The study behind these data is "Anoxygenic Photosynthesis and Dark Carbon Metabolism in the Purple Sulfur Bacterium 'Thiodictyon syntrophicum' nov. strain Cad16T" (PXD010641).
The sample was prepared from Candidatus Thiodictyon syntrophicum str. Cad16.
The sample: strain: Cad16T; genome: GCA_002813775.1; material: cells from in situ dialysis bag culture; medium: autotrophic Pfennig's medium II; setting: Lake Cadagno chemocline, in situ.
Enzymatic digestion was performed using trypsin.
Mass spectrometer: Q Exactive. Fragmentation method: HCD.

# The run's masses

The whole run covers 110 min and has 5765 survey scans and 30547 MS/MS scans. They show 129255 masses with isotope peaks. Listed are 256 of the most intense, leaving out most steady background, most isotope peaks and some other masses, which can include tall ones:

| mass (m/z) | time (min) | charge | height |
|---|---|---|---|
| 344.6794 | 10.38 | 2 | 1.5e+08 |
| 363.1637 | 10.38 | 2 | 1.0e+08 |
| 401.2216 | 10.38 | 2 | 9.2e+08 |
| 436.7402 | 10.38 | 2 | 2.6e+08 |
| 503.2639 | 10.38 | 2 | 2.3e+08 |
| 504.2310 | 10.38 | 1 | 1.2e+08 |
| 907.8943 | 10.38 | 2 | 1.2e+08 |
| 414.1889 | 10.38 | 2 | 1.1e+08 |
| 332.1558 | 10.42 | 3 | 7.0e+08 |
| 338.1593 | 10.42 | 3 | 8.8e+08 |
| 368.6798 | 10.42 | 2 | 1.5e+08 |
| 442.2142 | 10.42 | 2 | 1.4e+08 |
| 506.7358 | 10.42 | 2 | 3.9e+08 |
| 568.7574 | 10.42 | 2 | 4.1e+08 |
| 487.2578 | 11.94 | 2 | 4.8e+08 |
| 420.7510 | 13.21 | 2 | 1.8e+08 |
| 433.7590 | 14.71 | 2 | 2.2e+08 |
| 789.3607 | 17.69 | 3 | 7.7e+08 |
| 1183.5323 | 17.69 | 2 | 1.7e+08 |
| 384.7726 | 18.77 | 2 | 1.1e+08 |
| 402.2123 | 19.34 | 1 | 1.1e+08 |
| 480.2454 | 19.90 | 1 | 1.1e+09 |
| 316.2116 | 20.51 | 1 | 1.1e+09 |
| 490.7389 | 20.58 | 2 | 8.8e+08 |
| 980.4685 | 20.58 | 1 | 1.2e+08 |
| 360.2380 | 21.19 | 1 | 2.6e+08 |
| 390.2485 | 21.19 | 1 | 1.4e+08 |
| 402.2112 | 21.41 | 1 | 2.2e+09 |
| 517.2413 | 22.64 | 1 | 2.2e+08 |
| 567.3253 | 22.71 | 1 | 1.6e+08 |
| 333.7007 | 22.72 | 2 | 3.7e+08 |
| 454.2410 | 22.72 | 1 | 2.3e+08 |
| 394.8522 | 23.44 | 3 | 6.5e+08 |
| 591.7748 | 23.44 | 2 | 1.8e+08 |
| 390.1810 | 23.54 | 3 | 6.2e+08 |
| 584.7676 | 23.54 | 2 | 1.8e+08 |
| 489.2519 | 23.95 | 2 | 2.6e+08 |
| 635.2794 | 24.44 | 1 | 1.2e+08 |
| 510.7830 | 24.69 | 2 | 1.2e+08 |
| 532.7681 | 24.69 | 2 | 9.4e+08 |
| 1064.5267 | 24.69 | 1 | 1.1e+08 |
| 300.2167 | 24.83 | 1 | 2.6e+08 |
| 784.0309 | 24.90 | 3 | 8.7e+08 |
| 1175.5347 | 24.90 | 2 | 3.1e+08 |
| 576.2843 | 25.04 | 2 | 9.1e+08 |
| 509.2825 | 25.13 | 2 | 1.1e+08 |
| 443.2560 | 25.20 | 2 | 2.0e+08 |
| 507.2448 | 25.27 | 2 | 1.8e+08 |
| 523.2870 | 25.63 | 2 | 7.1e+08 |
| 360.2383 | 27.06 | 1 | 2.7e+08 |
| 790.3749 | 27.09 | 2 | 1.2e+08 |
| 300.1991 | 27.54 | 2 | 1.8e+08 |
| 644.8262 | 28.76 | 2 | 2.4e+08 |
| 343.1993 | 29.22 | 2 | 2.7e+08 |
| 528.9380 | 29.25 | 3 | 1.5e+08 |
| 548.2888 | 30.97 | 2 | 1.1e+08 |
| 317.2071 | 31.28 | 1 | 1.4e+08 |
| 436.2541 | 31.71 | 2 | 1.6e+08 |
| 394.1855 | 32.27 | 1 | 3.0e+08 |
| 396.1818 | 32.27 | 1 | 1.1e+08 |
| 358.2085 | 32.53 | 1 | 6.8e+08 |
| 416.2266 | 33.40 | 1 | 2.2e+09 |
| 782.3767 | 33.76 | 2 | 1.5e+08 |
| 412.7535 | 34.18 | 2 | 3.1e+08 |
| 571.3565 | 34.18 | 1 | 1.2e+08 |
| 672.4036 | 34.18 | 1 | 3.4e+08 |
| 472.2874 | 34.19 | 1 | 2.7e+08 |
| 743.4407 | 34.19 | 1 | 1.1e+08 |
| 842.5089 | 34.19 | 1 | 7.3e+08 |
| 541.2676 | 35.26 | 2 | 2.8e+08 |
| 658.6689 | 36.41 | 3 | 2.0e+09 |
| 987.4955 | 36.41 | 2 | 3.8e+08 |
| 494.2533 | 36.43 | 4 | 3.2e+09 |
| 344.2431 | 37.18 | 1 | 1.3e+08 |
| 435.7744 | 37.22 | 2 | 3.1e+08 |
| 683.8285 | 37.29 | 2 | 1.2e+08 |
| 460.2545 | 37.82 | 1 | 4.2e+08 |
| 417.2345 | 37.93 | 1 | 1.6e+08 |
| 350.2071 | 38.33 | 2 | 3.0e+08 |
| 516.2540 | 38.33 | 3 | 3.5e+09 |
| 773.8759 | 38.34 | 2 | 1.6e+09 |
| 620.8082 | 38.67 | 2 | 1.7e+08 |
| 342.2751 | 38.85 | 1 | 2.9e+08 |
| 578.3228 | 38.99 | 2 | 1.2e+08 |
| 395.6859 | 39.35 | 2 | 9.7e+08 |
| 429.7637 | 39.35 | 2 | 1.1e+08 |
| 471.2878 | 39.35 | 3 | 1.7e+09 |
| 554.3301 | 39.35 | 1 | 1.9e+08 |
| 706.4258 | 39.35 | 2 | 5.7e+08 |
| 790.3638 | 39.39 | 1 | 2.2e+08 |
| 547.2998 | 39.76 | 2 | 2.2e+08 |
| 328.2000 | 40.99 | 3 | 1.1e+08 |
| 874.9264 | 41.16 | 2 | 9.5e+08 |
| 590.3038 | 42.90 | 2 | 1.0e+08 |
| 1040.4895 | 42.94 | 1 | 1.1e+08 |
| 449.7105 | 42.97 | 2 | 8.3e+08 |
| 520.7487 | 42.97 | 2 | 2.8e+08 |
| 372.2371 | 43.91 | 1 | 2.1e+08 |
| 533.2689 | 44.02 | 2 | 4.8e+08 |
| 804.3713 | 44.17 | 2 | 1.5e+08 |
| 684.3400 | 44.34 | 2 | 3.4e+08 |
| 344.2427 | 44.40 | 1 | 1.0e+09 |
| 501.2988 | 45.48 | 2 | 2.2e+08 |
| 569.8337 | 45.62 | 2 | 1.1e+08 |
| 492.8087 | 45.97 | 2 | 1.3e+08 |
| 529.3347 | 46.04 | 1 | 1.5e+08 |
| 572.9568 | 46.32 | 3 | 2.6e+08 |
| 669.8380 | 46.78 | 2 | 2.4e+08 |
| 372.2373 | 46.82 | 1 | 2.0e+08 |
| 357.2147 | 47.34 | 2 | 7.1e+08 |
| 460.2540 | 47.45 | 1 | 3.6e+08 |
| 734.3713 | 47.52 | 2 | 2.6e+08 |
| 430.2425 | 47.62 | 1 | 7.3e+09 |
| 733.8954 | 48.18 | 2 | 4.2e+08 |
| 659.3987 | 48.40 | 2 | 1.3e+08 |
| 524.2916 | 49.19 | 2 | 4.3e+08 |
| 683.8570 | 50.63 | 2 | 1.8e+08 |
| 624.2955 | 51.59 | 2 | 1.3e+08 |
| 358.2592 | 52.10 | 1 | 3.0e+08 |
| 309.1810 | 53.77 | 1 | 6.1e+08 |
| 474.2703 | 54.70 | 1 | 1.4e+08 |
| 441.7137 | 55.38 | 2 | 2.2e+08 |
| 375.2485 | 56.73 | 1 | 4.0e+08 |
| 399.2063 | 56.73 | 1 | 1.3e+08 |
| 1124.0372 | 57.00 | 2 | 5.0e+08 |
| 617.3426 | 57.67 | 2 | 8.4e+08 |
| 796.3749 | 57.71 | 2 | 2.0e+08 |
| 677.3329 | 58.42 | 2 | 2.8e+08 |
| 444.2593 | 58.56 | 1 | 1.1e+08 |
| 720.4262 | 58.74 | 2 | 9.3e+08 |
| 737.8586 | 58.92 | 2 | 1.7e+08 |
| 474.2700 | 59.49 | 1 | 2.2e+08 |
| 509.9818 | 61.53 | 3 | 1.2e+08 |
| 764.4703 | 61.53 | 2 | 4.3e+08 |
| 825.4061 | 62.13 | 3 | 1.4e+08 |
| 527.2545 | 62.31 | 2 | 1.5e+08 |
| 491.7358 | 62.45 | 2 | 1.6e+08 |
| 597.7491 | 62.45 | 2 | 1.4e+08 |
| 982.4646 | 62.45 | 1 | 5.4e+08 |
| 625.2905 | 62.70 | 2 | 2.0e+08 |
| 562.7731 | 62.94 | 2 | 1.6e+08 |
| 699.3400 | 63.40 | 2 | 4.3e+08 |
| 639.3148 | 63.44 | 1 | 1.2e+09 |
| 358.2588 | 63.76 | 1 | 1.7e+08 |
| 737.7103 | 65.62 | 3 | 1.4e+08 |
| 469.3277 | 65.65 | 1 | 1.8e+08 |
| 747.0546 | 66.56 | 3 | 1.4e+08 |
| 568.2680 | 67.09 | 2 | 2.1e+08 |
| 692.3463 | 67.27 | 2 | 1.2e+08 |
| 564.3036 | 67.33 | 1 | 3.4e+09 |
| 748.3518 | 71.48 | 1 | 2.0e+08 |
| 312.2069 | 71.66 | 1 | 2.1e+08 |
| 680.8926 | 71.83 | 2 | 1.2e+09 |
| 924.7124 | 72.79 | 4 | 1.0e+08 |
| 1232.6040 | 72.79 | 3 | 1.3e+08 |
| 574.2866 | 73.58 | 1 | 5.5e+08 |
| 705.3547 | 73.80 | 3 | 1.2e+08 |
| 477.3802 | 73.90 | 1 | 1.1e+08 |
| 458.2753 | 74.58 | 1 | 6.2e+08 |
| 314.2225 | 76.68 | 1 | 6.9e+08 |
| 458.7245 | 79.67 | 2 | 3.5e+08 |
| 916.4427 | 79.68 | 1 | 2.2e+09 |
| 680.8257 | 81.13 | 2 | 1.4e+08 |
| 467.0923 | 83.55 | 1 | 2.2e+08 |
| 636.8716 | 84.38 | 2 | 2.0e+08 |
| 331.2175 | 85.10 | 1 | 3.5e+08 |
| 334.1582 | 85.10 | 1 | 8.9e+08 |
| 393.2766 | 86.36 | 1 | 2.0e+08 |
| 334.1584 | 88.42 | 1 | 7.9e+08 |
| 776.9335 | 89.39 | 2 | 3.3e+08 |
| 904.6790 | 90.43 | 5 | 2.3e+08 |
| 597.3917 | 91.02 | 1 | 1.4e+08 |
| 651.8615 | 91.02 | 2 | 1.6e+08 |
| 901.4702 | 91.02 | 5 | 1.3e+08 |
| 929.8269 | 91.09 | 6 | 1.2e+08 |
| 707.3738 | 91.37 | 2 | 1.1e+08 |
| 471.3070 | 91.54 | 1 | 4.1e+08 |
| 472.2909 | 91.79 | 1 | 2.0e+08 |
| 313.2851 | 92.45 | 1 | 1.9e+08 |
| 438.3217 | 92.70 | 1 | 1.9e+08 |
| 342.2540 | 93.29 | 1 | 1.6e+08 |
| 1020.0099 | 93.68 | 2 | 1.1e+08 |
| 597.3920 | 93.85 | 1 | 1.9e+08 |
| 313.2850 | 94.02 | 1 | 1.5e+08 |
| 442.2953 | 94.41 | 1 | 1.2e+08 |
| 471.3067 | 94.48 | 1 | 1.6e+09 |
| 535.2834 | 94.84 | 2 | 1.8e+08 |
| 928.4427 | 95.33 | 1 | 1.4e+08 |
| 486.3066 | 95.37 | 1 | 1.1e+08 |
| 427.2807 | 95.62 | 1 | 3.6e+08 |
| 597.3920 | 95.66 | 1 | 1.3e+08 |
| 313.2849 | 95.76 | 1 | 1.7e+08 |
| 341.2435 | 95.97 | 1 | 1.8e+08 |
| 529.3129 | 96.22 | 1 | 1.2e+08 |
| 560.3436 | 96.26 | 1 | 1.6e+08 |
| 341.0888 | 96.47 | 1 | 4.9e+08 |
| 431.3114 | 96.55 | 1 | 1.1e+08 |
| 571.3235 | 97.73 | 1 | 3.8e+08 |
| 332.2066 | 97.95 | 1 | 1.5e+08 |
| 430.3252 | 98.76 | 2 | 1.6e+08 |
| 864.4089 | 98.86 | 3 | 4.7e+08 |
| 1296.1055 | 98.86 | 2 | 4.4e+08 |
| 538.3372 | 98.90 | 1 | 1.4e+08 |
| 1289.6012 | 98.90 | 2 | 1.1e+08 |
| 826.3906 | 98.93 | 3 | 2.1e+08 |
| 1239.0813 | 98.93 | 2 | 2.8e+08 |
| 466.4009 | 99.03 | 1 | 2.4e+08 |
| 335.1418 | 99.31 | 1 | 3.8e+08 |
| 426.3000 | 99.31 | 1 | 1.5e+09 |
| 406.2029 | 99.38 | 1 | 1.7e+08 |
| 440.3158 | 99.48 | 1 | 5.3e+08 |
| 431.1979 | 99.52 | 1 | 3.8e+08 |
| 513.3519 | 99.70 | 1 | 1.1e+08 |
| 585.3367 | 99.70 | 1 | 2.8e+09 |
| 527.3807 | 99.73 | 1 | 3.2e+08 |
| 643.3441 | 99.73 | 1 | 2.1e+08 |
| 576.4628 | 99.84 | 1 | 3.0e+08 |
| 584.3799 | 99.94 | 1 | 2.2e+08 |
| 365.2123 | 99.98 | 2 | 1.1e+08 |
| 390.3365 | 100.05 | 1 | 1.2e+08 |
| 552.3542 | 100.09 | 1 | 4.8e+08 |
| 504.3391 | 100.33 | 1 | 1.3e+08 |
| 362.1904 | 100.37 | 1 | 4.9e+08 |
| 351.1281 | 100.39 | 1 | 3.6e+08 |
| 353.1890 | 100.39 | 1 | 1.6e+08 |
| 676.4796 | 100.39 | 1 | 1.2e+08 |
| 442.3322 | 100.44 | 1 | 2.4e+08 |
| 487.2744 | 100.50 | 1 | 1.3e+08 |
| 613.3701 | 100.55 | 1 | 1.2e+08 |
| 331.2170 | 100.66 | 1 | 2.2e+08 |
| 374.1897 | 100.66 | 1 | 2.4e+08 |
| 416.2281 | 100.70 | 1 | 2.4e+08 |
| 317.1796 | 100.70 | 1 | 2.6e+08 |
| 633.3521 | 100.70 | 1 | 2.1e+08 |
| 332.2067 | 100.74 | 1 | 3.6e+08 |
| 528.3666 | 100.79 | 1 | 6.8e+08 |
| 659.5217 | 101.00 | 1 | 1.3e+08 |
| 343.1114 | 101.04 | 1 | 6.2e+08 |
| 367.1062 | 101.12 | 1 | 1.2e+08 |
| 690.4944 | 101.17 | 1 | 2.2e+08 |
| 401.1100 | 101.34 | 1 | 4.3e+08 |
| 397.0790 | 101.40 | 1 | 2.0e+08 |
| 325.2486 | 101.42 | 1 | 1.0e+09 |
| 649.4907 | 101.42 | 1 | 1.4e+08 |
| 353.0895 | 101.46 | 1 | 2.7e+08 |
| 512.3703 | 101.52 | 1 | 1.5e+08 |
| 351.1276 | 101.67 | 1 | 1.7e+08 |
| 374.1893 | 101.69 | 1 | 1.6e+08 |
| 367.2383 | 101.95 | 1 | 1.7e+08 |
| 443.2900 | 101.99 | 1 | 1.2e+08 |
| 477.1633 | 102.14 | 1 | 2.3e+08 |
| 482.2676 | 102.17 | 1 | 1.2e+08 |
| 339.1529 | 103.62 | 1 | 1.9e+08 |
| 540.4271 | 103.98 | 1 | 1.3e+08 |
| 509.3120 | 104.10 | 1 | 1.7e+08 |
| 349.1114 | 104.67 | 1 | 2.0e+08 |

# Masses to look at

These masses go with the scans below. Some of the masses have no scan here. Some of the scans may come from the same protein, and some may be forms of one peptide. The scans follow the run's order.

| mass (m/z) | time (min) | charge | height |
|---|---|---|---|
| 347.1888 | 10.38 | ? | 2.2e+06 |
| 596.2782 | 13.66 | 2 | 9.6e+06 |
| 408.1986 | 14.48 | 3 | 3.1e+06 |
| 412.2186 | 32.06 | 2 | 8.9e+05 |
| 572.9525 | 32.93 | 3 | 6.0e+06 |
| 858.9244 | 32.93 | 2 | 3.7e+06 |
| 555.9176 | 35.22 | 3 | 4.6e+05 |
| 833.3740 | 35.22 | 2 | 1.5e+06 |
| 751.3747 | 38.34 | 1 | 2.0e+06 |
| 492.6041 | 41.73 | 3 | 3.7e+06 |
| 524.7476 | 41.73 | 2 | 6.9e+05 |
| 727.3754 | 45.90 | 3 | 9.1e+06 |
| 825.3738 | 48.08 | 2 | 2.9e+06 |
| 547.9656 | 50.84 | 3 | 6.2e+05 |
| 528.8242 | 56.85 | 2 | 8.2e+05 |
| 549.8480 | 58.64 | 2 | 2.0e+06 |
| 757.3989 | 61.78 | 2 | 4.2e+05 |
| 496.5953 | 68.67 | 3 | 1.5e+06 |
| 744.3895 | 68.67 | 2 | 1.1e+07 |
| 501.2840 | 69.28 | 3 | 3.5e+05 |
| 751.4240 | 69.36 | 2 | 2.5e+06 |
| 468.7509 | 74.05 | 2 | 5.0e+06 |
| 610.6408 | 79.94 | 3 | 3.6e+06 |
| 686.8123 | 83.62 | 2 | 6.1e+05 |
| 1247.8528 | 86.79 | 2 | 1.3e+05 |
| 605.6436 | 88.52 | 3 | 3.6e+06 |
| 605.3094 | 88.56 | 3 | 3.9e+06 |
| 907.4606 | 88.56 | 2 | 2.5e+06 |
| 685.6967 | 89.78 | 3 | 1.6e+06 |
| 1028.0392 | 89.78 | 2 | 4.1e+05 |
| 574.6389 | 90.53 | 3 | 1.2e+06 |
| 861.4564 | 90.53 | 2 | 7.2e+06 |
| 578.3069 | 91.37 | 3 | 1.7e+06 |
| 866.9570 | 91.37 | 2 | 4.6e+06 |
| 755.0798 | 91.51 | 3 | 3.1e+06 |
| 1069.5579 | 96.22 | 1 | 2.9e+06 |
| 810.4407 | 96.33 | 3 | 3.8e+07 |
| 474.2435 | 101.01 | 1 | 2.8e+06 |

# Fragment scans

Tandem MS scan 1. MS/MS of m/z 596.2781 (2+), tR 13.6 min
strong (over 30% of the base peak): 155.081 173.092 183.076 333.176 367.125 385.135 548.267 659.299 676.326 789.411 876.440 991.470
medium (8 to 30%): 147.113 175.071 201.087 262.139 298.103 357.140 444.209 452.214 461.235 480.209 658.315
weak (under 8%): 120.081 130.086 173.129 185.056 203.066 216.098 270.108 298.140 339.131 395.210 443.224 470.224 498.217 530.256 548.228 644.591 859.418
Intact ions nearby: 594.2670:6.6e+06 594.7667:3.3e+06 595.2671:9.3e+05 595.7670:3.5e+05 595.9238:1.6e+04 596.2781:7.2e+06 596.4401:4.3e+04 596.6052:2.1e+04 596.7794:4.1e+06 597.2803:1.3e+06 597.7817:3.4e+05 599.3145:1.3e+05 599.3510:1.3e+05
Ions assigned:
147.11: y1
262.14: y2
333.18: y3
461.24: y4
548.27: y5
676.33: y6
789.41: y7
395.21: y7^2+
876.44: y8
991.47: y9
201.09: b2
130.09: y1-NH3
443.22: y4-H2O
444.21: y4-NH3
530.26: y5-H2O
658.32: y6-H2O
659.30: y6-NH3
859.42: y8-NH3
183.08: b2-H2O
298.10: b3-H2O
385.14: b4-H2O
498.22: b5-H2O
173.09: a2
175.07: int(DS-CO)
185.06: int(DS-H2O)
203.07: int(DS)
216.10: int(QS)
Rank 1: EADSLQSQADK [very high, 99%]

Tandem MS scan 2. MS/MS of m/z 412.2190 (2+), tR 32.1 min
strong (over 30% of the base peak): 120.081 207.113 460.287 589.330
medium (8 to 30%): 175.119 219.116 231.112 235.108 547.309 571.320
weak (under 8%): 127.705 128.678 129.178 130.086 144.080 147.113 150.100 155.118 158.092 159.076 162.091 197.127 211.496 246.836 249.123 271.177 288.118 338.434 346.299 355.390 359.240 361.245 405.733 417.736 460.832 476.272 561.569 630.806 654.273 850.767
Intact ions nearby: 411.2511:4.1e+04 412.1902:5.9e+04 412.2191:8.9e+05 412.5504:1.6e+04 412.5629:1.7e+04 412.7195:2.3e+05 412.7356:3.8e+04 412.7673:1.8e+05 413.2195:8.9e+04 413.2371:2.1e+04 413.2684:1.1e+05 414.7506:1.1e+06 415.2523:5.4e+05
Ions assigned:
175.12: y1
359.24: y3
460.29: y4
589.33: y5
235.11: b2
158.09: y1-NH3
271.18: y2-NH3
571.32: y5-H2O
207.11: a2
120.08: Imm-F
Rank 1: SFETALR [very high, 98%]

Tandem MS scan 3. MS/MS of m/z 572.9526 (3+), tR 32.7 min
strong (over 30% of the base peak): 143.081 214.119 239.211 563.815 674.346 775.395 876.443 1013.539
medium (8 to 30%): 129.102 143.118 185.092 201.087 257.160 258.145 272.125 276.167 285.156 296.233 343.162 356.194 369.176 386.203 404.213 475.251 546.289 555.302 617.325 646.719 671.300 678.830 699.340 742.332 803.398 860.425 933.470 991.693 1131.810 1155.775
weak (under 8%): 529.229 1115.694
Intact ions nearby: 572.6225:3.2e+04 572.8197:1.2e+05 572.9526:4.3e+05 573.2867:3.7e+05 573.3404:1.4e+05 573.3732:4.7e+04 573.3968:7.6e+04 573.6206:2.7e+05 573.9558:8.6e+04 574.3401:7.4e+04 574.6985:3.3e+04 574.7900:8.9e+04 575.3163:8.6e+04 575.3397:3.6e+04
Ions assigned:
404.21: y3
475.25: y4
546.29: y5
617.33: y6
674.35: y7
775.40: y8
876.44: y9
143.08: b2
214.12: b3
285.16: b4
356.19: b5
671.30: b8
742.33: b9
129.10: y1-H2O
257.16: y2-H2O
258.15: y2-NH3
386.20: y3-H2O
201.09: int(AE)
272.13: int(AAE)
343.16: int(AAAE)
Rank 1: AAAAAEADAVTTGAAAEQK [very high, 99%]

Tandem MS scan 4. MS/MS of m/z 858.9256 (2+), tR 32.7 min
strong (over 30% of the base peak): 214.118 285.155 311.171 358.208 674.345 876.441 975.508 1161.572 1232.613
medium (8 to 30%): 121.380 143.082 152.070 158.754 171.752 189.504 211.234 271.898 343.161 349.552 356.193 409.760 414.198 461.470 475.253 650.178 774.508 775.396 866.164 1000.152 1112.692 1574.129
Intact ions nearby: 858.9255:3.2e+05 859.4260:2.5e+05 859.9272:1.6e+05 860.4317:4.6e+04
Same neutral mass as scan 3, in a different charge state and at about the same time. Shared peaks include that scan's b2, b3, b4, b5, y4, y7, y8 and y9.
Ions assigned:
475.25: y4
674.35: y7
775.40: y8
876.44: y9
975.51: y10
1161.57: y12
1232.61: y13
143.08: b2
214.12: b3
285.16: b4
356.19: b5
343.16: int(AAAE)
Rank 1: AAAAAEADAVTTGAAAEQK [very high, 99%]

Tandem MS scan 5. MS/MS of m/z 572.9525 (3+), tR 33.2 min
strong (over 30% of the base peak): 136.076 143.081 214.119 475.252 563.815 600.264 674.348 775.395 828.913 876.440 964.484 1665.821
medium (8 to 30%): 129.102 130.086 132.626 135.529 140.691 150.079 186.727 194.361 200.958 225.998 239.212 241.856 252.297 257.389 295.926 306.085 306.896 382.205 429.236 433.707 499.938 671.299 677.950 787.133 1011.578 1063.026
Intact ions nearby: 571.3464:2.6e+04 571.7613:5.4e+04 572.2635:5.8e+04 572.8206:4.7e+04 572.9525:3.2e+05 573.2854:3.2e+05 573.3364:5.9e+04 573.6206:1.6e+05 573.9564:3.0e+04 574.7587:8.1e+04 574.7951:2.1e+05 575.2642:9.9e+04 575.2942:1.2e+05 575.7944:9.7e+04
Same precursor as scan 3. Shared peaks include that scan's b2, b3, b8, y4, y7, y8 and y9.
Ions assigned:
475.25: y4
674.35: y7
775.40: y8
876.44: y9
143.08: b2
214.12: b3
671.30: b8
129.10: y1-H2O
130.09: y1-NH3
Rank 1: AAAAAEADAVTTGAAAEQK [high, 90%]

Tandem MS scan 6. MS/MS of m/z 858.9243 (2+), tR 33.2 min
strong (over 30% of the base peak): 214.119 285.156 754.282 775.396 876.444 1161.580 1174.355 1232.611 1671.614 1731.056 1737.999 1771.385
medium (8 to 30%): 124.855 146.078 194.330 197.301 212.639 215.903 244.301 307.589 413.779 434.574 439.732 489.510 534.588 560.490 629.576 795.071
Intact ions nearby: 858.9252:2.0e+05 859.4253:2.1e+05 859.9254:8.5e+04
Same neutral mass as scan 5, in a different charge state and at about the same time. The peaks in common include scan 5's b3, y8 and y9.
Ions assigned:
775.40: y8
876.44: y9
1161.58: y12
1232.61: y13
214.12: b3
285.16: b4
Rank 1: AAAAAEADAVTTGAAAEQK [high, 90%]

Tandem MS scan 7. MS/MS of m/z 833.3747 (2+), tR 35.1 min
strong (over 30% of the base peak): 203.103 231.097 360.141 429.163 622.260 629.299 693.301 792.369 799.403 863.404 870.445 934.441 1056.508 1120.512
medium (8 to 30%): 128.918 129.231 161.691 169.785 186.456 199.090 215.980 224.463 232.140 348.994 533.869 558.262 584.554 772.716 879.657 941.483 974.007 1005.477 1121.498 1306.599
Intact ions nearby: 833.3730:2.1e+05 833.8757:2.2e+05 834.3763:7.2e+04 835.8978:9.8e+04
Ions assigned:
232.14: y2
622.26: y6
693.30: y7
792.37: y8
863.40: y9
934.44: y10
1005.48: y11
1120.51: y12
1306.60: y14
231.10: b2
360.14: b3
558.26: y6-CH4SO
629.30: y7-CH4SO
799.40: y9-CH4SO
870.45: y10-CH4SO
941.48: y11-CH4SO
1056.51: y12-CH4SO
429.16: b4-H2O
203.10: a2
Rank 1: TEESVDAAAVAGGM[+15.9949]EGR [very high, 99%]

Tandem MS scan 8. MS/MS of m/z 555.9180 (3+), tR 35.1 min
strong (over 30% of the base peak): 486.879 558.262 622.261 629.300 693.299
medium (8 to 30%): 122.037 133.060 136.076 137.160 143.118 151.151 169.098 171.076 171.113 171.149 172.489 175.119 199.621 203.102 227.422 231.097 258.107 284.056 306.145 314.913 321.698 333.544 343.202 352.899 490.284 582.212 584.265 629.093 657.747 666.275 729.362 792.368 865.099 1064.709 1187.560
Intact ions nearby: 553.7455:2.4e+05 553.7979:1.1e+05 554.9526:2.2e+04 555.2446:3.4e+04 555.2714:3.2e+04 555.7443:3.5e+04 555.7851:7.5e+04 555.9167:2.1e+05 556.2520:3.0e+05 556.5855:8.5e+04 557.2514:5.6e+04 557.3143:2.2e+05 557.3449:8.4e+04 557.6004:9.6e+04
The same neutral mass as scan 7, in a different charge state and at about the same time. Shared peaks include scan 7's b2, y6, y7 and y8.
Ions assigned:
175.12: y1
622.26: y6
693.30: y7
792.37: y8
231.10: b2
558.26: y6-CH4SO
629.30: y7-CH4SO
203.10: a2
258.11: int(DAA)
Rank 1: TEESVDAAAVAGGM[+15.9949]EGR [high, 90%]

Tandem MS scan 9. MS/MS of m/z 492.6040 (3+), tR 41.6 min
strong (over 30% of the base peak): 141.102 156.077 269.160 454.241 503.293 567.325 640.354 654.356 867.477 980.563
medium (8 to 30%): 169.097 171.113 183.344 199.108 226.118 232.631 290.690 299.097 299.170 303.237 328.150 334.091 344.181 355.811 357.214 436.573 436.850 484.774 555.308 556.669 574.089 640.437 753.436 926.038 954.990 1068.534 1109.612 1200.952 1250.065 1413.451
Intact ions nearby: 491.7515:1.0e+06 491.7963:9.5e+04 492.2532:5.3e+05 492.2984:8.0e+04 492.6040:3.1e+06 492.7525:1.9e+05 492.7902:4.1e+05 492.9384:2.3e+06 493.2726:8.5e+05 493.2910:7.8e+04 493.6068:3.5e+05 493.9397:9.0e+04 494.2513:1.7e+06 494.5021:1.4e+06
Ions assigned:
503.29: y4
640.35: y5
753.44: y6
867.48: y7
980.56: y8
1109.61: y9
555.31: y9^2+
654.36: y11^2+
436.57: y11^3+
169.10: b2
141.10: a2
171.11: int(PT-CO)
199.11: int(PT)
328.15: int(PTE)
344.18: int(TEL)
Rank 1: PAPTELNLHQLSR [very high, 99%]

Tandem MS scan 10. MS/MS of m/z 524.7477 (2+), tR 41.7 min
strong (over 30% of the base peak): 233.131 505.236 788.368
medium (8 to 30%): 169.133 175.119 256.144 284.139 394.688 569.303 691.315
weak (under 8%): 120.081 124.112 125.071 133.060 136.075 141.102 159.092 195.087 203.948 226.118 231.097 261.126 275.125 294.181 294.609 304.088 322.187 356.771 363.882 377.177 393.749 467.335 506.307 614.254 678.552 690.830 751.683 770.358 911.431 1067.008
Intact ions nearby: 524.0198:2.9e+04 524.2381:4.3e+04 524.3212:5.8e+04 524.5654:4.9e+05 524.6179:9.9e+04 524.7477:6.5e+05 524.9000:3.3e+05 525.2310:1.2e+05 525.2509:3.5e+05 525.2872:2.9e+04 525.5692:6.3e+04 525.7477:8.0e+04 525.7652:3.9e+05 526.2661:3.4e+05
Ions assigned:
175.12: y1
377.18: y3
505.24: y5
691.32: y6
788.37: y7
394.69: y7^2+
261.13: b2
770.36: y7-H2O
294.18: b3-CH4SO
233.13: a2
256.14: int(PW-CO)
284.14: int(PW)
614.25: int(PWGASD)
159.09: Imm-W
Rank 1: M[+15.9949]LPWGASDR [very high, 99%]

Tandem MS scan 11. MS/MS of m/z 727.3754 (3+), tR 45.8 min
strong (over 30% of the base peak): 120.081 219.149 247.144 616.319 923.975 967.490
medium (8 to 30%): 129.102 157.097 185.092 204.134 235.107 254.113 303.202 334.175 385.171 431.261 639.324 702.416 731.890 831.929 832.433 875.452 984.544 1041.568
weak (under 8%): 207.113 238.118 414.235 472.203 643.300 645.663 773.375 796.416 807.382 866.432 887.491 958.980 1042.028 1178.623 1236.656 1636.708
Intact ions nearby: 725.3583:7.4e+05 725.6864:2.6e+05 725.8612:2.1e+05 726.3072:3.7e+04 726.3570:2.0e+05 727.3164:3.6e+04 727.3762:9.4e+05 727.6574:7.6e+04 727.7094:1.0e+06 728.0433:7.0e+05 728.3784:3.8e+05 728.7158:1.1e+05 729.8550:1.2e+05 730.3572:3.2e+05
Ions assigned:
204.13: y2
303.20: y3
431.26: y4
702.42: y7
887.49: y9
984.54: y10
1041.57: y11
1178.62: y12
731.89: y15^2+
796.42: y16^2+
831.93: y17^2+
875.45: y18^2+
923.98: y19^2+
616.32: y19^3+
967.49: y20^2+
247.14: b2
334.18: b3
129.10: y1-H2O
414.24: y4-NH3
958.98: y20-NH3^2+
866.43: b18-H2O^2+
219.15: a2
157.10: int(VG)
185.09: int(SP)
207.11: int(FS-CO)
235.11: int(FS)
385.17: int(PSAE)
120.08: Imm-F
832.43: y17^2+ 13C
Rank 1: VFSPSAEVQGHGPGQGTLQVGK [very high, 99%]

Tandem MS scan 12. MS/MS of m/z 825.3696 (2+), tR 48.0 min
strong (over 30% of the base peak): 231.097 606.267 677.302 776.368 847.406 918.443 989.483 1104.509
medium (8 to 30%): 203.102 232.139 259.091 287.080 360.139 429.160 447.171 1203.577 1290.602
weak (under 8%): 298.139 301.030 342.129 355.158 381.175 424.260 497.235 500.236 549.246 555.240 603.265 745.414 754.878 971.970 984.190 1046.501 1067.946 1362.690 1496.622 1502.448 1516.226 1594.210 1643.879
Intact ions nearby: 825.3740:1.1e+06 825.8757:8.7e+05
Compared with scan 8, this peptide measures about 16.01 Da lighter. Shared peaks include that scan's b2. Moved by the same mass: scan 8's y6 to 606.27, y7 to 677.30, y8 to 776.37.
Ions assigned:
232.14: y2
549.25: y5
606.27: y6
677.30: y7
776.37: y8
847.41: y9
918.44: y10
989.48: y11
1104.51: y12
1203.58: y13
1290.60: y14
231.10: b2
360.14: b3
447.17: b4
342.13: b3-H2O
429.16: b4-H2O
203.10: a2
259.09: int(EE)
Rank 1: TEESVDAAAVAGGMEGR [high, 90%]

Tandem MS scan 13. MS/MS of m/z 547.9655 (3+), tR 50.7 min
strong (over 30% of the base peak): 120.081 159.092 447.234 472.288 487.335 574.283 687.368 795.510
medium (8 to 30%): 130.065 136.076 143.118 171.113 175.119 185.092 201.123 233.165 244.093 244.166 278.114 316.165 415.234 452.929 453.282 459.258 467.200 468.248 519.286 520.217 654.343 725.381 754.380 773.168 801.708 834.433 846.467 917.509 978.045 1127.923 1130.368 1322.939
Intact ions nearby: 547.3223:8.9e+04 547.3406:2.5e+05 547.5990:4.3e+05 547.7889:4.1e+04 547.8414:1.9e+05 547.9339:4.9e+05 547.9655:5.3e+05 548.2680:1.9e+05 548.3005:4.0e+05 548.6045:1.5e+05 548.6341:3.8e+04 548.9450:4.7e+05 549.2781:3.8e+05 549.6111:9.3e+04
Ions assigned:
487.34: y4
846.47: y7
917.51: y8
459.26: y8^2+
185.09: b2
654.34: b6
725.38: b7
Rank 1: SPQELVAAETELARK [high, 90%]
Probably mixed in: GHGNTPGWFLDNTPK (3+), giving y2 244.17, b5 467.20, y5 574.28, y6 687.37, y7 834.43

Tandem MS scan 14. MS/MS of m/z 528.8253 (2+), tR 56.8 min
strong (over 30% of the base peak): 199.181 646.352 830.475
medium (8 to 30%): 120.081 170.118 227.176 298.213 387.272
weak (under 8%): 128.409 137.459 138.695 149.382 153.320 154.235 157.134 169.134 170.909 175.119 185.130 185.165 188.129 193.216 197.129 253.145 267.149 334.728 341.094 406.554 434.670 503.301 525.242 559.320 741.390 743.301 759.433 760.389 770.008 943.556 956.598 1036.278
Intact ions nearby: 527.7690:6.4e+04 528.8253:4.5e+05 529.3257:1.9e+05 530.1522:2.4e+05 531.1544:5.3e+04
Ions assigned:
175.12: y1
387.27: y3
559.32: y5
646.35: y6
759.43: y7
830.48: y8
943.56: y9
227.18: b2
298.21: b3
199.18: a2
157.13: int(IA-CO)
185.13: int(IA)
Rank 1: IIAISGDIVR [very high, 99%]

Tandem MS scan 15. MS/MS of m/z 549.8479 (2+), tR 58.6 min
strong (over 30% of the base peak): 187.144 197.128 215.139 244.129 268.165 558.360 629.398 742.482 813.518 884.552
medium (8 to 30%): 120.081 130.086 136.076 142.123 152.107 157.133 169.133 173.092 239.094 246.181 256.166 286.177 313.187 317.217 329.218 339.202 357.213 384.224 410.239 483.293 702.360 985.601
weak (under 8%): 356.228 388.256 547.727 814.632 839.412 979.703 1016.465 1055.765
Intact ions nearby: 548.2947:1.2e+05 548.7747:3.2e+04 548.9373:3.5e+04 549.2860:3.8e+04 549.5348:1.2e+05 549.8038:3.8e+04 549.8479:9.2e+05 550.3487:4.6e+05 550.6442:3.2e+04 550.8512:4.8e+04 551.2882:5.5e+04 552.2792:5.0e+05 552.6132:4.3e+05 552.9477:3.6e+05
Ions assigned:
246.18: y2
317.22: y3
388.26: y4
558.36: y6
629.40: y7
742.48: y8
813.52: y9
884.55: y10
985.60: y11
215.14: b2
286.18: b3
357.21: b4
130.09: y1-NH3
197.13: b2-H2O
268.17: b3-H2O
339.20: b4-H2O
187.14: a2
329.22: a4
173.09: int(TA)
244.13: int(TAA)
256.17: int(AAI)
313.19: int(AIAG)
Rank 1: LTAAIAGLAAVK [very high, 99%]

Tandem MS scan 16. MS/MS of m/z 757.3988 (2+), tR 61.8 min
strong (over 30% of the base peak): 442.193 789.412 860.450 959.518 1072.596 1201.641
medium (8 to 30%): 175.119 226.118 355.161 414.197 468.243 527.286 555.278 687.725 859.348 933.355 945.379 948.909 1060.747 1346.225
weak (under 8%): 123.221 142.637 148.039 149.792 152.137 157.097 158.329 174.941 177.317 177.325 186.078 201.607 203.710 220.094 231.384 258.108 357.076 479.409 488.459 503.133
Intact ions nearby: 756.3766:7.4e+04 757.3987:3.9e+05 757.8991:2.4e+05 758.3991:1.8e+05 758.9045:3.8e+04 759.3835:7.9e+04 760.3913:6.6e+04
Ions assigned:
175.12: y1
789.41: y7
860.45: y8
959.52: y9
1072.60: y10
1201.64: y11
442.19: b4
555.28: b5
157.10: a2
414.20: a4
527.29: a5
226.12: int(PQ)
258.11: int(QE)
355.16: int(PQE)
468.24: int(PQEL)
Rank 1: SPQELVAAETELAR [high, 90%]

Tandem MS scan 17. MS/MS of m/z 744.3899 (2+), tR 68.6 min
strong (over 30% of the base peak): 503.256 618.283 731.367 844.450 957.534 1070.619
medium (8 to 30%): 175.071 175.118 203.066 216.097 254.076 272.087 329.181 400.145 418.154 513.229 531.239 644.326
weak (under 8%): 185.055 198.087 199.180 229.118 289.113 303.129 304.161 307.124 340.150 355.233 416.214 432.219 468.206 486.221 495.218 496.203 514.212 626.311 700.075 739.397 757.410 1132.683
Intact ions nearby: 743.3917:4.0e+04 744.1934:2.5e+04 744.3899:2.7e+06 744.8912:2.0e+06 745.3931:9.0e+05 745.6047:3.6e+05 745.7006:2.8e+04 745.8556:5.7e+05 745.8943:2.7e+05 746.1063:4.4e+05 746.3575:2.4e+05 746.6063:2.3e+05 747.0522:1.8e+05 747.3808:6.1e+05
Ions assigned:
175.12: y1
304.16: y2
432.22: y3
503.26: y4
618.28: y5
731.37: y6
844.45: y7
957.53: y8
1070.62: y9
203.07: b2
418.15: b4
531.24: b5
644.33: b6
757.41: b7
185.06: b2-H2O
272.09: b3-H2O
400.15: b4-H2O
513.23: b5-H2O
514.21: b5-NH3
626.31: b6-H2O
739.40: b7-H2O
175.07: a2
198.09: int(SQ-H2O)
216.10: int(SQ)
229.12: int(ID)
303.13: int(SSQ)
329.18: int(SQL)
355.23: int(QLL)
416.21: int(SSQL)
Rank 1: DSSQLLIIDAQER [very high, 99%]

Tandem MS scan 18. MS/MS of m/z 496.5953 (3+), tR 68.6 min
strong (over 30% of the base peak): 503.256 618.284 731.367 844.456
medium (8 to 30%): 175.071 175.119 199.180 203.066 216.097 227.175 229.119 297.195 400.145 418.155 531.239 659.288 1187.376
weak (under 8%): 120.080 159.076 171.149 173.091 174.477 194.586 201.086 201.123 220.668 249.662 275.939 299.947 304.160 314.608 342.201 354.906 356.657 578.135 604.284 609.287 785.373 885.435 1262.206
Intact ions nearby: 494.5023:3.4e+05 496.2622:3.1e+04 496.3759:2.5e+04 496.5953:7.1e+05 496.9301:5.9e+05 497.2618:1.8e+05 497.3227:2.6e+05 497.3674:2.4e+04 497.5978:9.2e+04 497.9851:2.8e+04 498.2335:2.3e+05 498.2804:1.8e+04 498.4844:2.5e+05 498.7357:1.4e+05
The same neutral mass as scan 17, in a different charge state and at about the same time. The peaks in common include that scan's b4, b5, y1, y2, y4, y5, y6 and y7.
Ions assigned:
175.12: y1
304.16: y2
503.26: y4
618.28: y5
731.37: y6
844.46: y7
203.07: b2
418.16: b4
531.24: b5
400.15: b4-H2O
175.07: a2
199.18: int(LL-CO)
201.12: int(ID-CO)
216.10: int(SQ)
227.18: int(LL)
229.12: int(ID)
342.20: int(IID)
Rank 1: DSSQLLIIDAQER [very high, 99%]

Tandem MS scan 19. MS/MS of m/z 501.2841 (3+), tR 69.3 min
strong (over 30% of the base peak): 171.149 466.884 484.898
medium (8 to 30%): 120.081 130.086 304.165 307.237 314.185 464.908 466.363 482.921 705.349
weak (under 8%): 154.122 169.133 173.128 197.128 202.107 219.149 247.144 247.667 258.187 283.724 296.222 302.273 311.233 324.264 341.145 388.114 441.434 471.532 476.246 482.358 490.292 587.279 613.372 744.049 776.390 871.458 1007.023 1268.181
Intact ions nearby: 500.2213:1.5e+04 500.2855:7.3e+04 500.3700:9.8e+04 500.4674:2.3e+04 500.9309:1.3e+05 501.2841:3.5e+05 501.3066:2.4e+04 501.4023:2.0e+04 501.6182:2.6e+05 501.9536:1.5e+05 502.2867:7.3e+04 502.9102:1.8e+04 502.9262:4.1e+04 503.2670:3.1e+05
Ions assigned:
476.25: y4
705.35: y6
776.39: y7
247.14: b2
304.17: b3
613.37: b6
130.09: y1-NH3
587.28: y5-NH3
871.46: y8-H2O
219.15: a2
120.08: Imm-F
Rank 1: VFGIPVIATQQNSK [high, 90%]

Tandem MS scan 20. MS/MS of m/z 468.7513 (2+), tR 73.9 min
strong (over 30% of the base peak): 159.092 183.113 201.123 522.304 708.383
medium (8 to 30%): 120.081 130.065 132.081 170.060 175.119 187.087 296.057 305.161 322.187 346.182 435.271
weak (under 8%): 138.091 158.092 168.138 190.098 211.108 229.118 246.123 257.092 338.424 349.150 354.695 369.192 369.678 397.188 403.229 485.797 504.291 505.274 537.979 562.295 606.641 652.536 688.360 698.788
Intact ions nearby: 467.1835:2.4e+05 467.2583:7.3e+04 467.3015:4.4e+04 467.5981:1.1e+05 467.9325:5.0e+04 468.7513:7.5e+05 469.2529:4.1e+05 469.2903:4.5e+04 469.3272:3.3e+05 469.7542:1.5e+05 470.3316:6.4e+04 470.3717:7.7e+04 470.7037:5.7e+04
Ions assigned:
175.12: y1
322.19: y2
435.27: y3
522.30: y4
708.38: y5
354.70: y5^2+
229.12: b2
158.09: y1-NH3
305.16: y2-NH3
504.29: y4-H2O
505.27: y4-NH3
346.18: y5-NH3^2+
211.11: b2-H2O
397.19: b3-H2O
201.12: a2
120.08: Imm-F
159.09: Imm-W
Rank 1: EVWSLFR [very high, 99%]

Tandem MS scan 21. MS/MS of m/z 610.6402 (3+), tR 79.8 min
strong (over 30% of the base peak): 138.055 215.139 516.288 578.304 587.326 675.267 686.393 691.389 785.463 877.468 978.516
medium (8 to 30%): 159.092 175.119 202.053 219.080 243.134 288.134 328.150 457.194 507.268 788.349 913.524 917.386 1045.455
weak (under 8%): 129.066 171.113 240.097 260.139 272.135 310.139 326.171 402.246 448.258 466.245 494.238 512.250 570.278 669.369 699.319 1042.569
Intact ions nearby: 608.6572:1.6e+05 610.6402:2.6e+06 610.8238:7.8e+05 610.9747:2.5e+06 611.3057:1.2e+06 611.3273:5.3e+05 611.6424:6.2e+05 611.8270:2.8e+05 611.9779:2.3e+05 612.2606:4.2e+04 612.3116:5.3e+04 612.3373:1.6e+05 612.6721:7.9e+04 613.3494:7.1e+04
Ions assigned:
175.12: y1
402.25: y3
516.29: y4
587.33: y5
686.39: y6
785.46: y7
913.52: y8
1042.57: y9
219.08: b2
675.27: b6
788.35: b7
917.39: b8
1045.46: b9
272.14: y2-NH3
669.37: y6-NH3
288.13: a3
171.11: int(VA)
215.14: int(EL-CO)
243.13: int(EL)
310.14: int(PTE-H2O)
328.15: int(PTE)
457.19: int(PTEE)
570.28: int(PTEEL)
699.32: int(PTEELE)
Rank 1: AM[+15.9949]PTEELEQVVANINR [very high, 99%]

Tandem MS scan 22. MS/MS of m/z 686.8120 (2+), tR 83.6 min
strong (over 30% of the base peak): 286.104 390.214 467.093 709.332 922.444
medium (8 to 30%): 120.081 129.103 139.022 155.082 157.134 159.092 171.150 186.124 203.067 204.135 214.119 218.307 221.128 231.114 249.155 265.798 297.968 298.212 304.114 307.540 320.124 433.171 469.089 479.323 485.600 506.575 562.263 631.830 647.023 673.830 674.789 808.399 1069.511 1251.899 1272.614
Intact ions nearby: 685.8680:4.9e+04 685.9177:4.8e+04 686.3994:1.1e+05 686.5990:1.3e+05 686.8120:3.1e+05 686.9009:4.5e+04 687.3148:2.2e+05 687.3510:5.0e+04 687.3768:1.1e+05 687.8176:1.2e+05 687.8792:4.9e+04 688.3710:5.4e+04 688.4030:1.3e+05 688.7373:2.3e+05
Ions assigned:
204.14: y2
390.21: y3
562.26: y5
709.33: y6
808.40: y7
922.44: y8
1069.51: y9
203.07: b2
304.11: b3
129.10: y1-H2O
186.12: y2-H2O
286.10: b3-H2O
433.17: b4-H2O
214.12: int(NV)
320.12: int(FGD)
120.08: Imm-F
159.09: Imm-W
Rank 1: SDTFNVFGDWGK [very high, 99%]

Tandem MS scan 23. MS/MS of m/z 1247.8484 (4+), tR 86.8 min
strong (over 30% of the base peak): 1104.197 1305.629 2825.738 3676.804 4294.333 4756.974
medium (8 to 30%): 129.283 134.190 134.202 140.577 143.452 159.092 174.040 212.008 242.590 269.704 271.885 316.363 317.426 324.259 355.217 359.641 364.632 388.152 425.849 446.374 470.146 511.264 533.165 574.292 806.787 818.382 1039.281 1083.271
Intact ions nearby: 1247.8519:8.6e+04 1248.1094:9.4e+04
Ions assigned: none
Rank 1: no reliable match

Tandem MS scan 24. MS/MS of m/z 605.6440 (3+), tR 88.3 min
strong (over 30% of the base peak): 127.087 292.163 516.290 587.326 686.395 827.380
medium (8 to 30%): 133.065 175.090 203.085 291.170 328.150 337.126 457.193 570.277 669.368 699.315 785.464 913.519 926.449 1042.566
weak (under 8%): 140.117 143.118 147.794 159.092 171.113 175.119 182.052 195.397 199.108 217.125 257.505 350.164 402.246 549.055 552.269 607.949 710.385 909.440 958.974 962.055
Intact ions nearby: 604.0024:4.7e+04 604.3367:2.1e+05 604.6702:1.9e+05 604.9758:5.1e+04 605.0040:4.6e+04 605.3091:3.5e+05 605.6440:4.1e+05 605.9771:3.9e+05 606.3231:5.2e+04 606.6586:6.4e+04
Ions assigned:
175.12: y1
402.25: y3
516.29: y4
587.33: y5
686.40: y6
785.46: y7
913.52: y8
1042.57: y9
203.09: b2
669.37: y6-NH3
175.09: a2
143.12: int(VA-CO)
171.11: int(VA)
199.11: int(PT)
328.15: int(PTE)
457.19: int(PTEE)
570.28: int(PTEEL)
699.32: int(PTEELE)
Rank 1: AMPTEELEQVVANINR with an M+1 precursor [very high, 99%]

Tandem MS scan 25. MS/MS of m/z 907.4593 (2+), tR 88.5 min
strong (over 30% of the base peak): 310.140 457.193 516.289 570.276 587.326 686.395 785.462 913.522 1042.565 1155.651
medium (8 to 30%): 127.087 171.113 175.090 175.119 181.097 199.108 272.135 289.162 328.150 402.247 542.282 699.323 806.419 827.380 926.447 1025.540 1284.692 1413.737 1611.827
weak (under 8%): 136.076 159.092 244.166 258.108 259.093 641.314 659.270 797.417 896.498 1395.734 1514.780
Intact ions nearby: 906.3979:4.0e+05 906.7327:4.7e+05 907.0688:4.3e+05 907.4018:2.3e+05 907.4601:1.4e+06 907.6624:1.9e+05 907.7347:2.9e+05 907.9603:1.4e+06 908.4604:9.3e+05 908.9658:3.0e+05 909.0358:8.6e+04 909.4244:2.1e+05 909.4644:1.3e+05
Relative to scan 21, the neutral mass is about 15.99 Da lighter. Shared peaks include that scan's y1, y3, y4, y5, y6, y7, y8 and y9. Moved by the same mass: that scan's b6 to 659.27.
Ions assigned:
175.12: y1
289.16: y2
402.25: y3
516.29: y4
587.33: y5
686.40: y6
785.46: y7
913.52: y8
1042.57: y9
1155.65: y10
1284.69: y11
1413.74: y12
1514.78: y13
1611.83: y14
806.42: y14^2+
659.27: b6
272.14: y2-NH3
896.50: y8-NH3
1025.54: y9-NH3
1395.73: y12-H2O
797.42: y14-H2O^2+
175.09: a2
171.11: int(VA)
181.10: int(PT-H2O)
199.11: int(PT)
258.11: int(EQ)
259.09: int(EE)
310.14: int(PTE-H2O)
328.15: int(PTE)
457.19: int(PTEE)
570.28: int(PTEEL)
699.32: int(PTEELE)
Rank 1: AMPTEELEQVVANINR [very high, 99%]

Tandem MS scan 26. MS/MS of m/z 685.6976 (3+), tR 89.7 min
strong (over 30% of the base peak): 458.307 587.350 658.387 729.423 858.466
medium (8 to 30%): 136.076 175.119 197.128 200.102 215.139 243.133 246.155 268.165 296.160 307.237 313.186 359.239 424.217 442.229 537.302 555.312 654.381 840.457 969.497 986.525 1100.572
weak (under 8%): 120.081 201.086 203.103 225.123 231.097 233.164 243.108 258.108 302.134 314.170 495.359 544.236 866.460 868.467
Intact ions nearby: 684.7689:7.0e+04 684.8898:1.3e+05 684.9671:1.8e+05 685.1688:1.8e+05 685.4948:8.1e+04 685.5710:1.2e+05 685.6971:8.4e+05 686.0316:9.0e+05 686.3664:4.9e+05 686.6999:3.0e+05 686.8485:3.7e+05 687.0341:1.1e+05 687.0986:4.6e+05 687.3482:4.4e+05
Ions assigned:
175.12: y1
246.16: y2
359.24: y3
458.31: y4
587.35: y5
658.39: y6
729.42: y7
858.47: y8
986.53: y9
1100.57: y10
243.13: b2
314.17: b3
442.23: b4
555.31: b5
654.38: b6
840.46: y8-H2O
969.50: y9-NH3
225.12: b2-H2O
296.16: b3-H2O
424.22: b4-H2O
537.30: b5-H2O
866.46: b8-H2O
215.14: a2
200.10: int(AQ)
201.09: int(EA)
203.10: int(TE-CO)
231.10: int(TE)
243.11: int(NQ)
258.11: int(QE)
302.13: int(TEA)
313.19: int(LAQ)
Rank 1: ELAQIVTEANQEAAEVIAR [very high, 99%]

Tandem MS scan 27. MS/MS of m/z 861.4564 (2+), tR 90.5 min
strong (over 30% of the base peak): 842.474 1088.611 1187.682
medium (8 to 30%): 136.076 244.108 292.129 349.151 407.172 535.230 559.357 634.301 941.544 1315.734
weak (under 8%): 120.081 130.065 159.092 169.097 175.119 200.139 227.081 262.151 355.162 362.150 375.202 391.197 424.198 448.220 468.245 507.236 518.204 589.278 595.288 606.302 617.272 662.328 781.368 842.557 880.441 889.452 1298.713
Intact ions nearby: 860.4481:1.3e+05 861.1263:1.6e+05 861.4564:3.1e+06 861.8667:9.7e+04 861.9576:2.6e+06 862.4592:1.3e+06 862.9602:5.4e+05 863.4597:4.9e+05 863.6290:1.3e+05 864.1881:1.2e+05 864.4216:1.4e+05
Ions assigned:
175.12: y1
262.15: y2
559.36: y5
842.47: y8
941.54: y9
1088.61: y10
1187.68: y11
1315.73: y12
244.11: b2
407.17: b3
535.23: b4
634.30: b5
781.37: b6
880.44: b7
1298.71: y12-NH3
518.20: b4-NH3
617.27: b5-NH3
507.24: a4
606.30: a5
169.10: int(PA)
292.13: int(YQ)
349.15: int(GYQ)
355.16: int(PADA)
375.20: int(QVF)
391.20: int(YQV)
448.22: int(GYQV)
468.25: int(PADAI)
120.08: Imm-F
136.08: Imm-Y
159.09: Imm-W
Rank 1: WGYQVFVPADAIISR [very high, 99%]

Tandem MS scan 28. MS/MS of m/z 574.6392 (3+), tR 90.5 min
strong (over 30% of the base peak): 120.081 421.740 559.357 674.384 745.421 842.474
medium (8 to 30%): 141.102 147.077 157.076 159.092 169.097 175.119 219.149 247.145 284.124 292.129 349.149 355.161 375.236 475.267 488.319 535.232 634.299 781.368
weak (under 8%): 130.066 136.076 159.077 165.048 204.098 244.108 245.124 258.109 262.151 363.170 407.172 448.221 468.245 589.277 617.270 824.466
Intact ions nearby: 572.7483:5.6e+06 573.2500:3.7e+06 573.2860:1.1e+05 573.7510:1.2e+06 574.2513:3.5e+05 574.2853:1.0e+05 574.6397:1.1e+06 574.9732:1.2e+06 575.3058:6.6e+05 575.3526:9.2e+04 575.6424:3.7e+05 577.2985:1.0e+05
Same neutral mass as scan 27, in a different charge state and at about the same time. Shared peaks include scan 27's b3, b4, b5, b6, y1, y2, y5 and y8.
Ions assigned:
175.12: y1
262.15: y2
375.24: y3
488.32: y4
559.36: y5
674.38: y6
745.42: y7
842.47: y8
421.74: y8^2+
244.11: b2
407.17: b3
535.23: b4
634.30: b5
781.37: b6
245.12: y2-NH3
824.47: y8-H2O
617.27: b5-NH3
141.10: int(PA-CO)
169.10: int(PA)
219.15: int(VF-CO)
247.15: int(VF)
258.11: int(ADA)
284.12: int(PAD)
292.13: int(YQ)
349.15: int(GYQ)
355.16: int(PADA)
448.22: int(GYQV)
468.25: int(PADAI)
120.08: Imm-F
136.08: Imm-Y
159.09: Imm-W
Rank 1: WGYQVFVPADAIISR [very high, 99%]

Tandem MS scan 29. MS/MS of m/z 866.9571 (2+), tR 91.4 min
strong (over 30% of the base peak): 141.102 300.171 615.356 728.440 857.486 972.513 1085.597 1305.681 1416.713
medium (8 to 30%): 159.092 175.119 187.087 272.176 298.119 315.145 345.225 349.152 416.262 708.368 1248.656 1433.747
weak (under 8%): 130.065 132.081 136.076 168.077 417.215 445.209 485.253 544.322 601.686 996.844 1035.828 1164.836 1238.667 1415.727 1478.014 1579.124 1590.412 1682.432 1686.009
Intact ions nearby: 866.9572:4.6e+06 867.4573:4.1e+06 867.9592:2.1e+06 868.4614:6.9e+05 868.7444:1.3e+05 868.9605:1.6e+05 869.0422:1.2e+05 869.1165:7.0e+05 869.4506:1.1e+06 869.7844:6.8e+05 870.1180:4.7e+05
Ions assigned:
175.12: y1
345.23: y3
416.26: y4
544.32: y5
615.36: y6
728.44: y7
857.49: y8
972.51: y9
1085.60: y10
1248.66: y11
1305.68: y12
1433.75: y13
300.17: b2
485.25: b4
1415.73: y13-H2O
1416.71: y13-NH3
708.37: y13-H2O^2+
272.18: a2
315.15: int(WQ)
349.15: int(QGY)
136.08: Imm-Y
159.09: Imm-W
Rank 1: LWQGYLDELAQAGLR [very high, 99%]

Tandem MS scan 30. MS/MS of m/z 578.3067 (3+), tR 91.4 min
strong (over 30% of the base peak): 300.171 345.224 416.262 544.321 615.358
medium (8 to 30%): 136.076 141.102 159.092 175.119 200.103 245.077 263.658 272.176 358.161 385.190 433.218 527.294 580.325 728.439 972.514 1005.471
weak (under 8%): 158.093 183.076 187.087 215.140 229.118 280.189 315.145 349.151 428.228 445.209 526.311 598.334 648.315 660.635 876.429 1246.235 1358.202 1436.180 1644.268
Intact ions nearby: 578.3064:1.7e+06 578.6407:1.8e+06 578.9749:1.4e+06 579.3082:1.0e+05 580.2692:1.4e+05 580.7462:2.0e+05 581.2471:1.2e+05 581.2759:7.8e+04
Same neutral mass as scan 29, in a different charge state and at about the same time. Shared peaks include that scan's b2, y1, y3, y4, y5, y6, y7 and y9.
Ions assigned:
175.12: y1
345.22: y3
416.26: y4
544.32: y5
615.36: y6
728.44: y7
972.51: y9
300.17: b2
428.23: b3
648.32: b5
876.43: b7
1005.47: b8
158.09: y1-NH3
527.29: y5-NH3
598.33: y6-NH3
272.18: a2
200.10: int(AQ)
229.12: int(LD)
245.08: int(DE)
315.15: int(WQ)
349.15: int(QGY)
358.16: int(LDE)
136.08: Imm-Y
159.09: Imm-W
Rank 1: LWQGYLDELAQAGLR [very high, 99%]

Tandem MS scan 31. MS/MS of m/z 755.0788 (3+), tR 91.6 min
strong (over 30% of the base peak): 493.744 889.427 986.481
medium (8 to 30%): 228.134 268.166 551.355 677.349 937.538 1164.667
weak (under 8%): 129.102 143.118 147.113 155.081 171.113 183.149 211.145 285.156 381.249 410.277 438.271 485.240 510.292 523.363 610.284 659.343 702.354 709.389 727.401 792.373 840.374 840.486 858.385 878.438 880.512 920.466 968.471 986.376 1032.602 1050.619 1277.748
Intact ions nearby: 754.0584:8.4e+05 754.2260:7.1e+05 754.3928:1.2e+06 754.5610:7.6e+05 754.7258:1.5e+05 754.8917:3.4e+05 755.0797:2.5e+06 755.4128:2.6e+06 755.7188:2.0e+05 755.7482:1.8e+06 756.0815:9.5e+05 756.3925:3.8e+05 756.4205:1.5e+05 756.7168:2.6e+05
Ions assigned:
147.11: y1
677.35: y6
792.37: y7
889.43: y8
986.48: y9
493.74: y9^2+
171.11: b2
228.13: b3
438.27: b5
551.36: b6
880.51: b9
937.54: b10
1050.62: b11
1164.67: b12
1277.75: b13
129.10: y1-H2O
659.34: y6-H2O
968.47: y9-H2O
1032.60: b11-H2O
143.12: a2
410.28: a5
523.36: a6
155.08: int(GP)
183.15: int(PI-CO)
211.15: int(PI)
268.17: int(LGP)
285.16: int(GLN)
381.25: int(LGPI)
610.28: int(PPDTQA)
Rank 1: GLGPIIESIGLNLPPDTQATEK [very high, 99%]

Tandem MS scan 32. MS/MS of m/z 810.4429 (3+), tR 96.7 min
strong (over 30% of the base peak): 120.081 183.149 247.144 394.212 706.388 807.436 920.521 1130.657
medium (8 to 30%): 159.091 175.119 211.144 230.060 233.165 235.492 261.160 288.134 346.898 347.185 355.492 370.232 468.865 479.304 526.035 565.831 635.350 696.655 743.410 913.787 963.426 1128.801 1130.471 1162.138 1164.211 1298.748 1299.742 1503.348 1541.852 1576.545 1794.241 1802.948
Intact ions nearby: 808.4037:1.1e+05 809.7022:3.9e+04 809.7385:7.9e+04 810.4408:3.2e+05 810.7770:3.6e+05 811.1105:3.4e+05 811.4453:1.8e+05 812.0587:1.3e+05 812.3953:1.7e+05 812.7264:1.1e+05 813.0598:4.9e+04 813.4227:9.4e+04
Ions assigned:
175.12: y1
635.35: y5
706.39: y6
807.44: y7
920.52: y8
1130.66: y10
565.83: y10^2+
1298.75: y12
288.13: b2
743.41: b7
183.15: int(PL-CO)
211.14: int(PL)
233.17: int(LF-CO)
261.16: int(LF)
120.08: Imm-F
159.09: Imm-W
1299.74: y12 13C
Rank 1: WTSLAAIETGTPAPLLTAALFER [high, 90%]

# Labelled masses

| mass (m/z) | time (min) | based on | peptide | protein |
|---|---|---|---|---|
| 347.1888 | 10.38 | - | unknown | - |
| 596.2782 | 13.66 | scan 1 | EADSLQSQADK | Uncharacterized protein (A0A2K8U4Y3) |
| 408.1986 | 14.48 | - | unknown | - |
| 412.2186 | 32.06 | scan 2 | SFETALR | Phasin domain-containing protein (A0A2K8UF25) |
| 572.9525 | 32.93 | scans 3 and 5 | AAAAAEADAVTTGAAAEQK | Uncharacterized protein (A0A2K8U4Y3) |
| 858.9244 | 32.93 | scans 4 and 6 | AAAAAEADAVTTGAAAEQK | Uncharacterized protein (A0A2K8U4Y3) |
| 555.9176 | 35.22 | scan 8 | TEESVDAAAVAGGM[+15.9949]EGR | Uncharacterized protein (A0A2K8U4Y3) |
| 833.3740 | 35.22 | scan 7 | TEESVDAAAVAGGM[+15.9949]EGR | Uncharacterized protein (A0A2K8U4Y3) |
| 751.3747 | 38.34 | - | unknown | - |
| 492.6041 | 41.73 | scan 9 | PAPTELNLHQLSR | 1-(5-phosphoribosyl)-5-((5-phosphoribosylamino)methylideneamino)imidazole-4-carboxamide isomerase (A0A2K8U675) |
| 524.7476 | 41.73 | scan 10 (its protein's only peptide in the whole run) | M[+15.9949]LPWGASDR | Cytochrome B (A0A2K8U8P4) (rests on one peptide) |
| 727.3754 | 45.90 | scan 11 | VFSPSAEVQGHGPGQGTLQVGK | 1-(5-phosphoribosyl)-5-((5-phosphoribosylamino)methylideneamino)imidazole-4-carboxamide isomerase (A0A2K8U675) |
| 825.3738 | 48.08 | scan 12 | TEESVDAAAVAGGMEGR | Uncharacterized protein (A0A2K8U4Y3) |
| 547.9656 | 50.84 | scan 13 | SPQELVAAETELARK | Phasin domain-containing protein (A0A2K8UF25) |
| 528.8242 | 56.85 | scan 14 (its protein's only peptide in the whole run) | IIAISGDIVR | Response regulatory domain-containing protein (A0A2K8U1Y9) (rests on one peptide) |
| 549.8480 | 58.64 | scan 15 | LTAAIAGLAAVK | Phasin domain-containing protein (A0A2K8UF25) |
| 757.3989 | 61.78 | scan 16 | SPQELVAAETELAR | Phasin domain-containing protein (A0A2K8UF25) |
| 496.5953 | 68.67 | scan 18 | DSSQLLIIDAQER | Isochorismatase (A0A2K8UE59) |
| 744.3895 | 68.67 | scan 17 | DSSQLLIIDAQER | Isochorismatase (A0A2K8UE59) |
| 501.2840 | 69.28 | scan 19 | VFGIPVIATQQNSK | Isochorismatase (A0A2K8UE59) |
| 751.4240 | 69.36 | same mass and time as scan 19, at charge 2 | VFGIPVIATQQNSK | Isochorismatase (A0A2K8UE59) |
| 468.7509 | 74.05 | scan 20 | EVWSLFR | Isochorismatase (A0A2K8UE59) |
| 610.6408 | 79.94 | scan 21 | AM[+15.9949]PTEELEQVVANINR | Isochorismatase (A0A2K8UE59) |
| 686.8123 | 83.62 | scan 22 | SDTFNVFGDWGK | Phasin domain-containing protein (A0A2K8UF25) |
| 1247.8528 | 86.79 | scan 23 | unknown | - |
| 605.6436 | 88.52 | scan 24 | AMPTEELEQVVANINR with an M+1 precursor | Isochorismatase (A0A2K8UE59) |
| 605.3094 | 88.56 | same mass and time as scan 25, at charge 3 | AMPTEELEQVVANINR | Isochorismatase (A0A2K8UE59) |
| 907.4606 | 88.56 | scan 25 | AMPTEELEQVVANINR | Isochorismatase (A0A2K8UE59) |
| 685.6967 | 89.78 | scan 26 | ELAQIVTEANQEAAEVIAR | Phasin domain-containing protein (A0A2K8UF25) |
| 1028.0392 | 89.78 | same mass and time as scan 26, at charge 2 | ELAQIVTEANQEAAEVIAR | Phasin domain-containing protein (A0A2K8UF25) |
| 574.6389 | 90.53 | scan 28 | WGYQVFVPADAIISR | Isochorismatase (A0A2K8UE59) |
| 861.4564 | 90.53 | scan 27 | WGYQVFVPADAIISR | Isochorismatase (A0A2K8UE59) |
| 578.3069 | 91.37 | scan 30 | LWQGYLDELAQAGLR | 1-(5-phosphoribosyl)-5-((5-phosphoribosylamino)methylideneamino)imidazole-4-carboxamide isomerase (A0A2K8U675) |
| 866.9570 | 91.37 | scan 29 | LWQGYLDELAQAGLR | 1-(5-phosphoribosyl)-5-((5-phosphoribosylamino)methylideneamino)imidazole-4-carboxamide isomerase (A0A2K8U675) |
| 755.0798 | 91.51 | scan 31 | GLGPIIESIGLNLPPDTQATEK | Isochorismatase (A0A2K8UE59) |
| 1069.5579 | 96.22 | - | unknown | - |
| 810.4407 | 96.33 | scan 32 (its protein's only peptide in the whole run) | WTSLAAIETGTPAPLLTAALFER | 6-phosphogluconate dehydrogenase (Decarboxylating) (A0A2K8UEK6) (rests on one peptide) |
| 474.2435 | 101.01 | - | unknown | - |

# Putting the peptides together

- Scans 1, 3, 4, 5, 6, 7, 8 and 12: 3 peptides of Uncharacterized protein (THSYN_06600, A0A2K8U4Y3, Candidatus Thiodictyon). These scans cover residues 31-60 and 88-104 of its 117 residues.
- Scans 2, 13, 15, 16, 22 and 26: 6 peptides of Phasin domain-containing protein (THSYN_26530, A0A2K8UF25, Candidatus Thiodictyon). These scans cover residues 2-13, 84-117 and 121-139 of its 156 residues.
- Scans 9, 11, 29 and 30: 3 peptides of 1-(5-phosphoribosyl)-5-((5-phosphoribosylamino)methylideneamino)imidazole-4-carboxamide isomerase (THSYN_09075, A0A2K8U675, Candidatus Thiodictyon). These scans cover residues 2-14, 35-56 and 100-114 of its 119 residues.
- Scans 17, 18, 19, 20, 21, 24, 25, 27, 28 and 31: 6 peptides of Isochorismatase (THSYN_24295, A0A2K8UE59, Candidatus Thiodictyon). These scans cover residues 7-19, 23-38, 45-80, 125-139 and 179-185 of its 187 residues.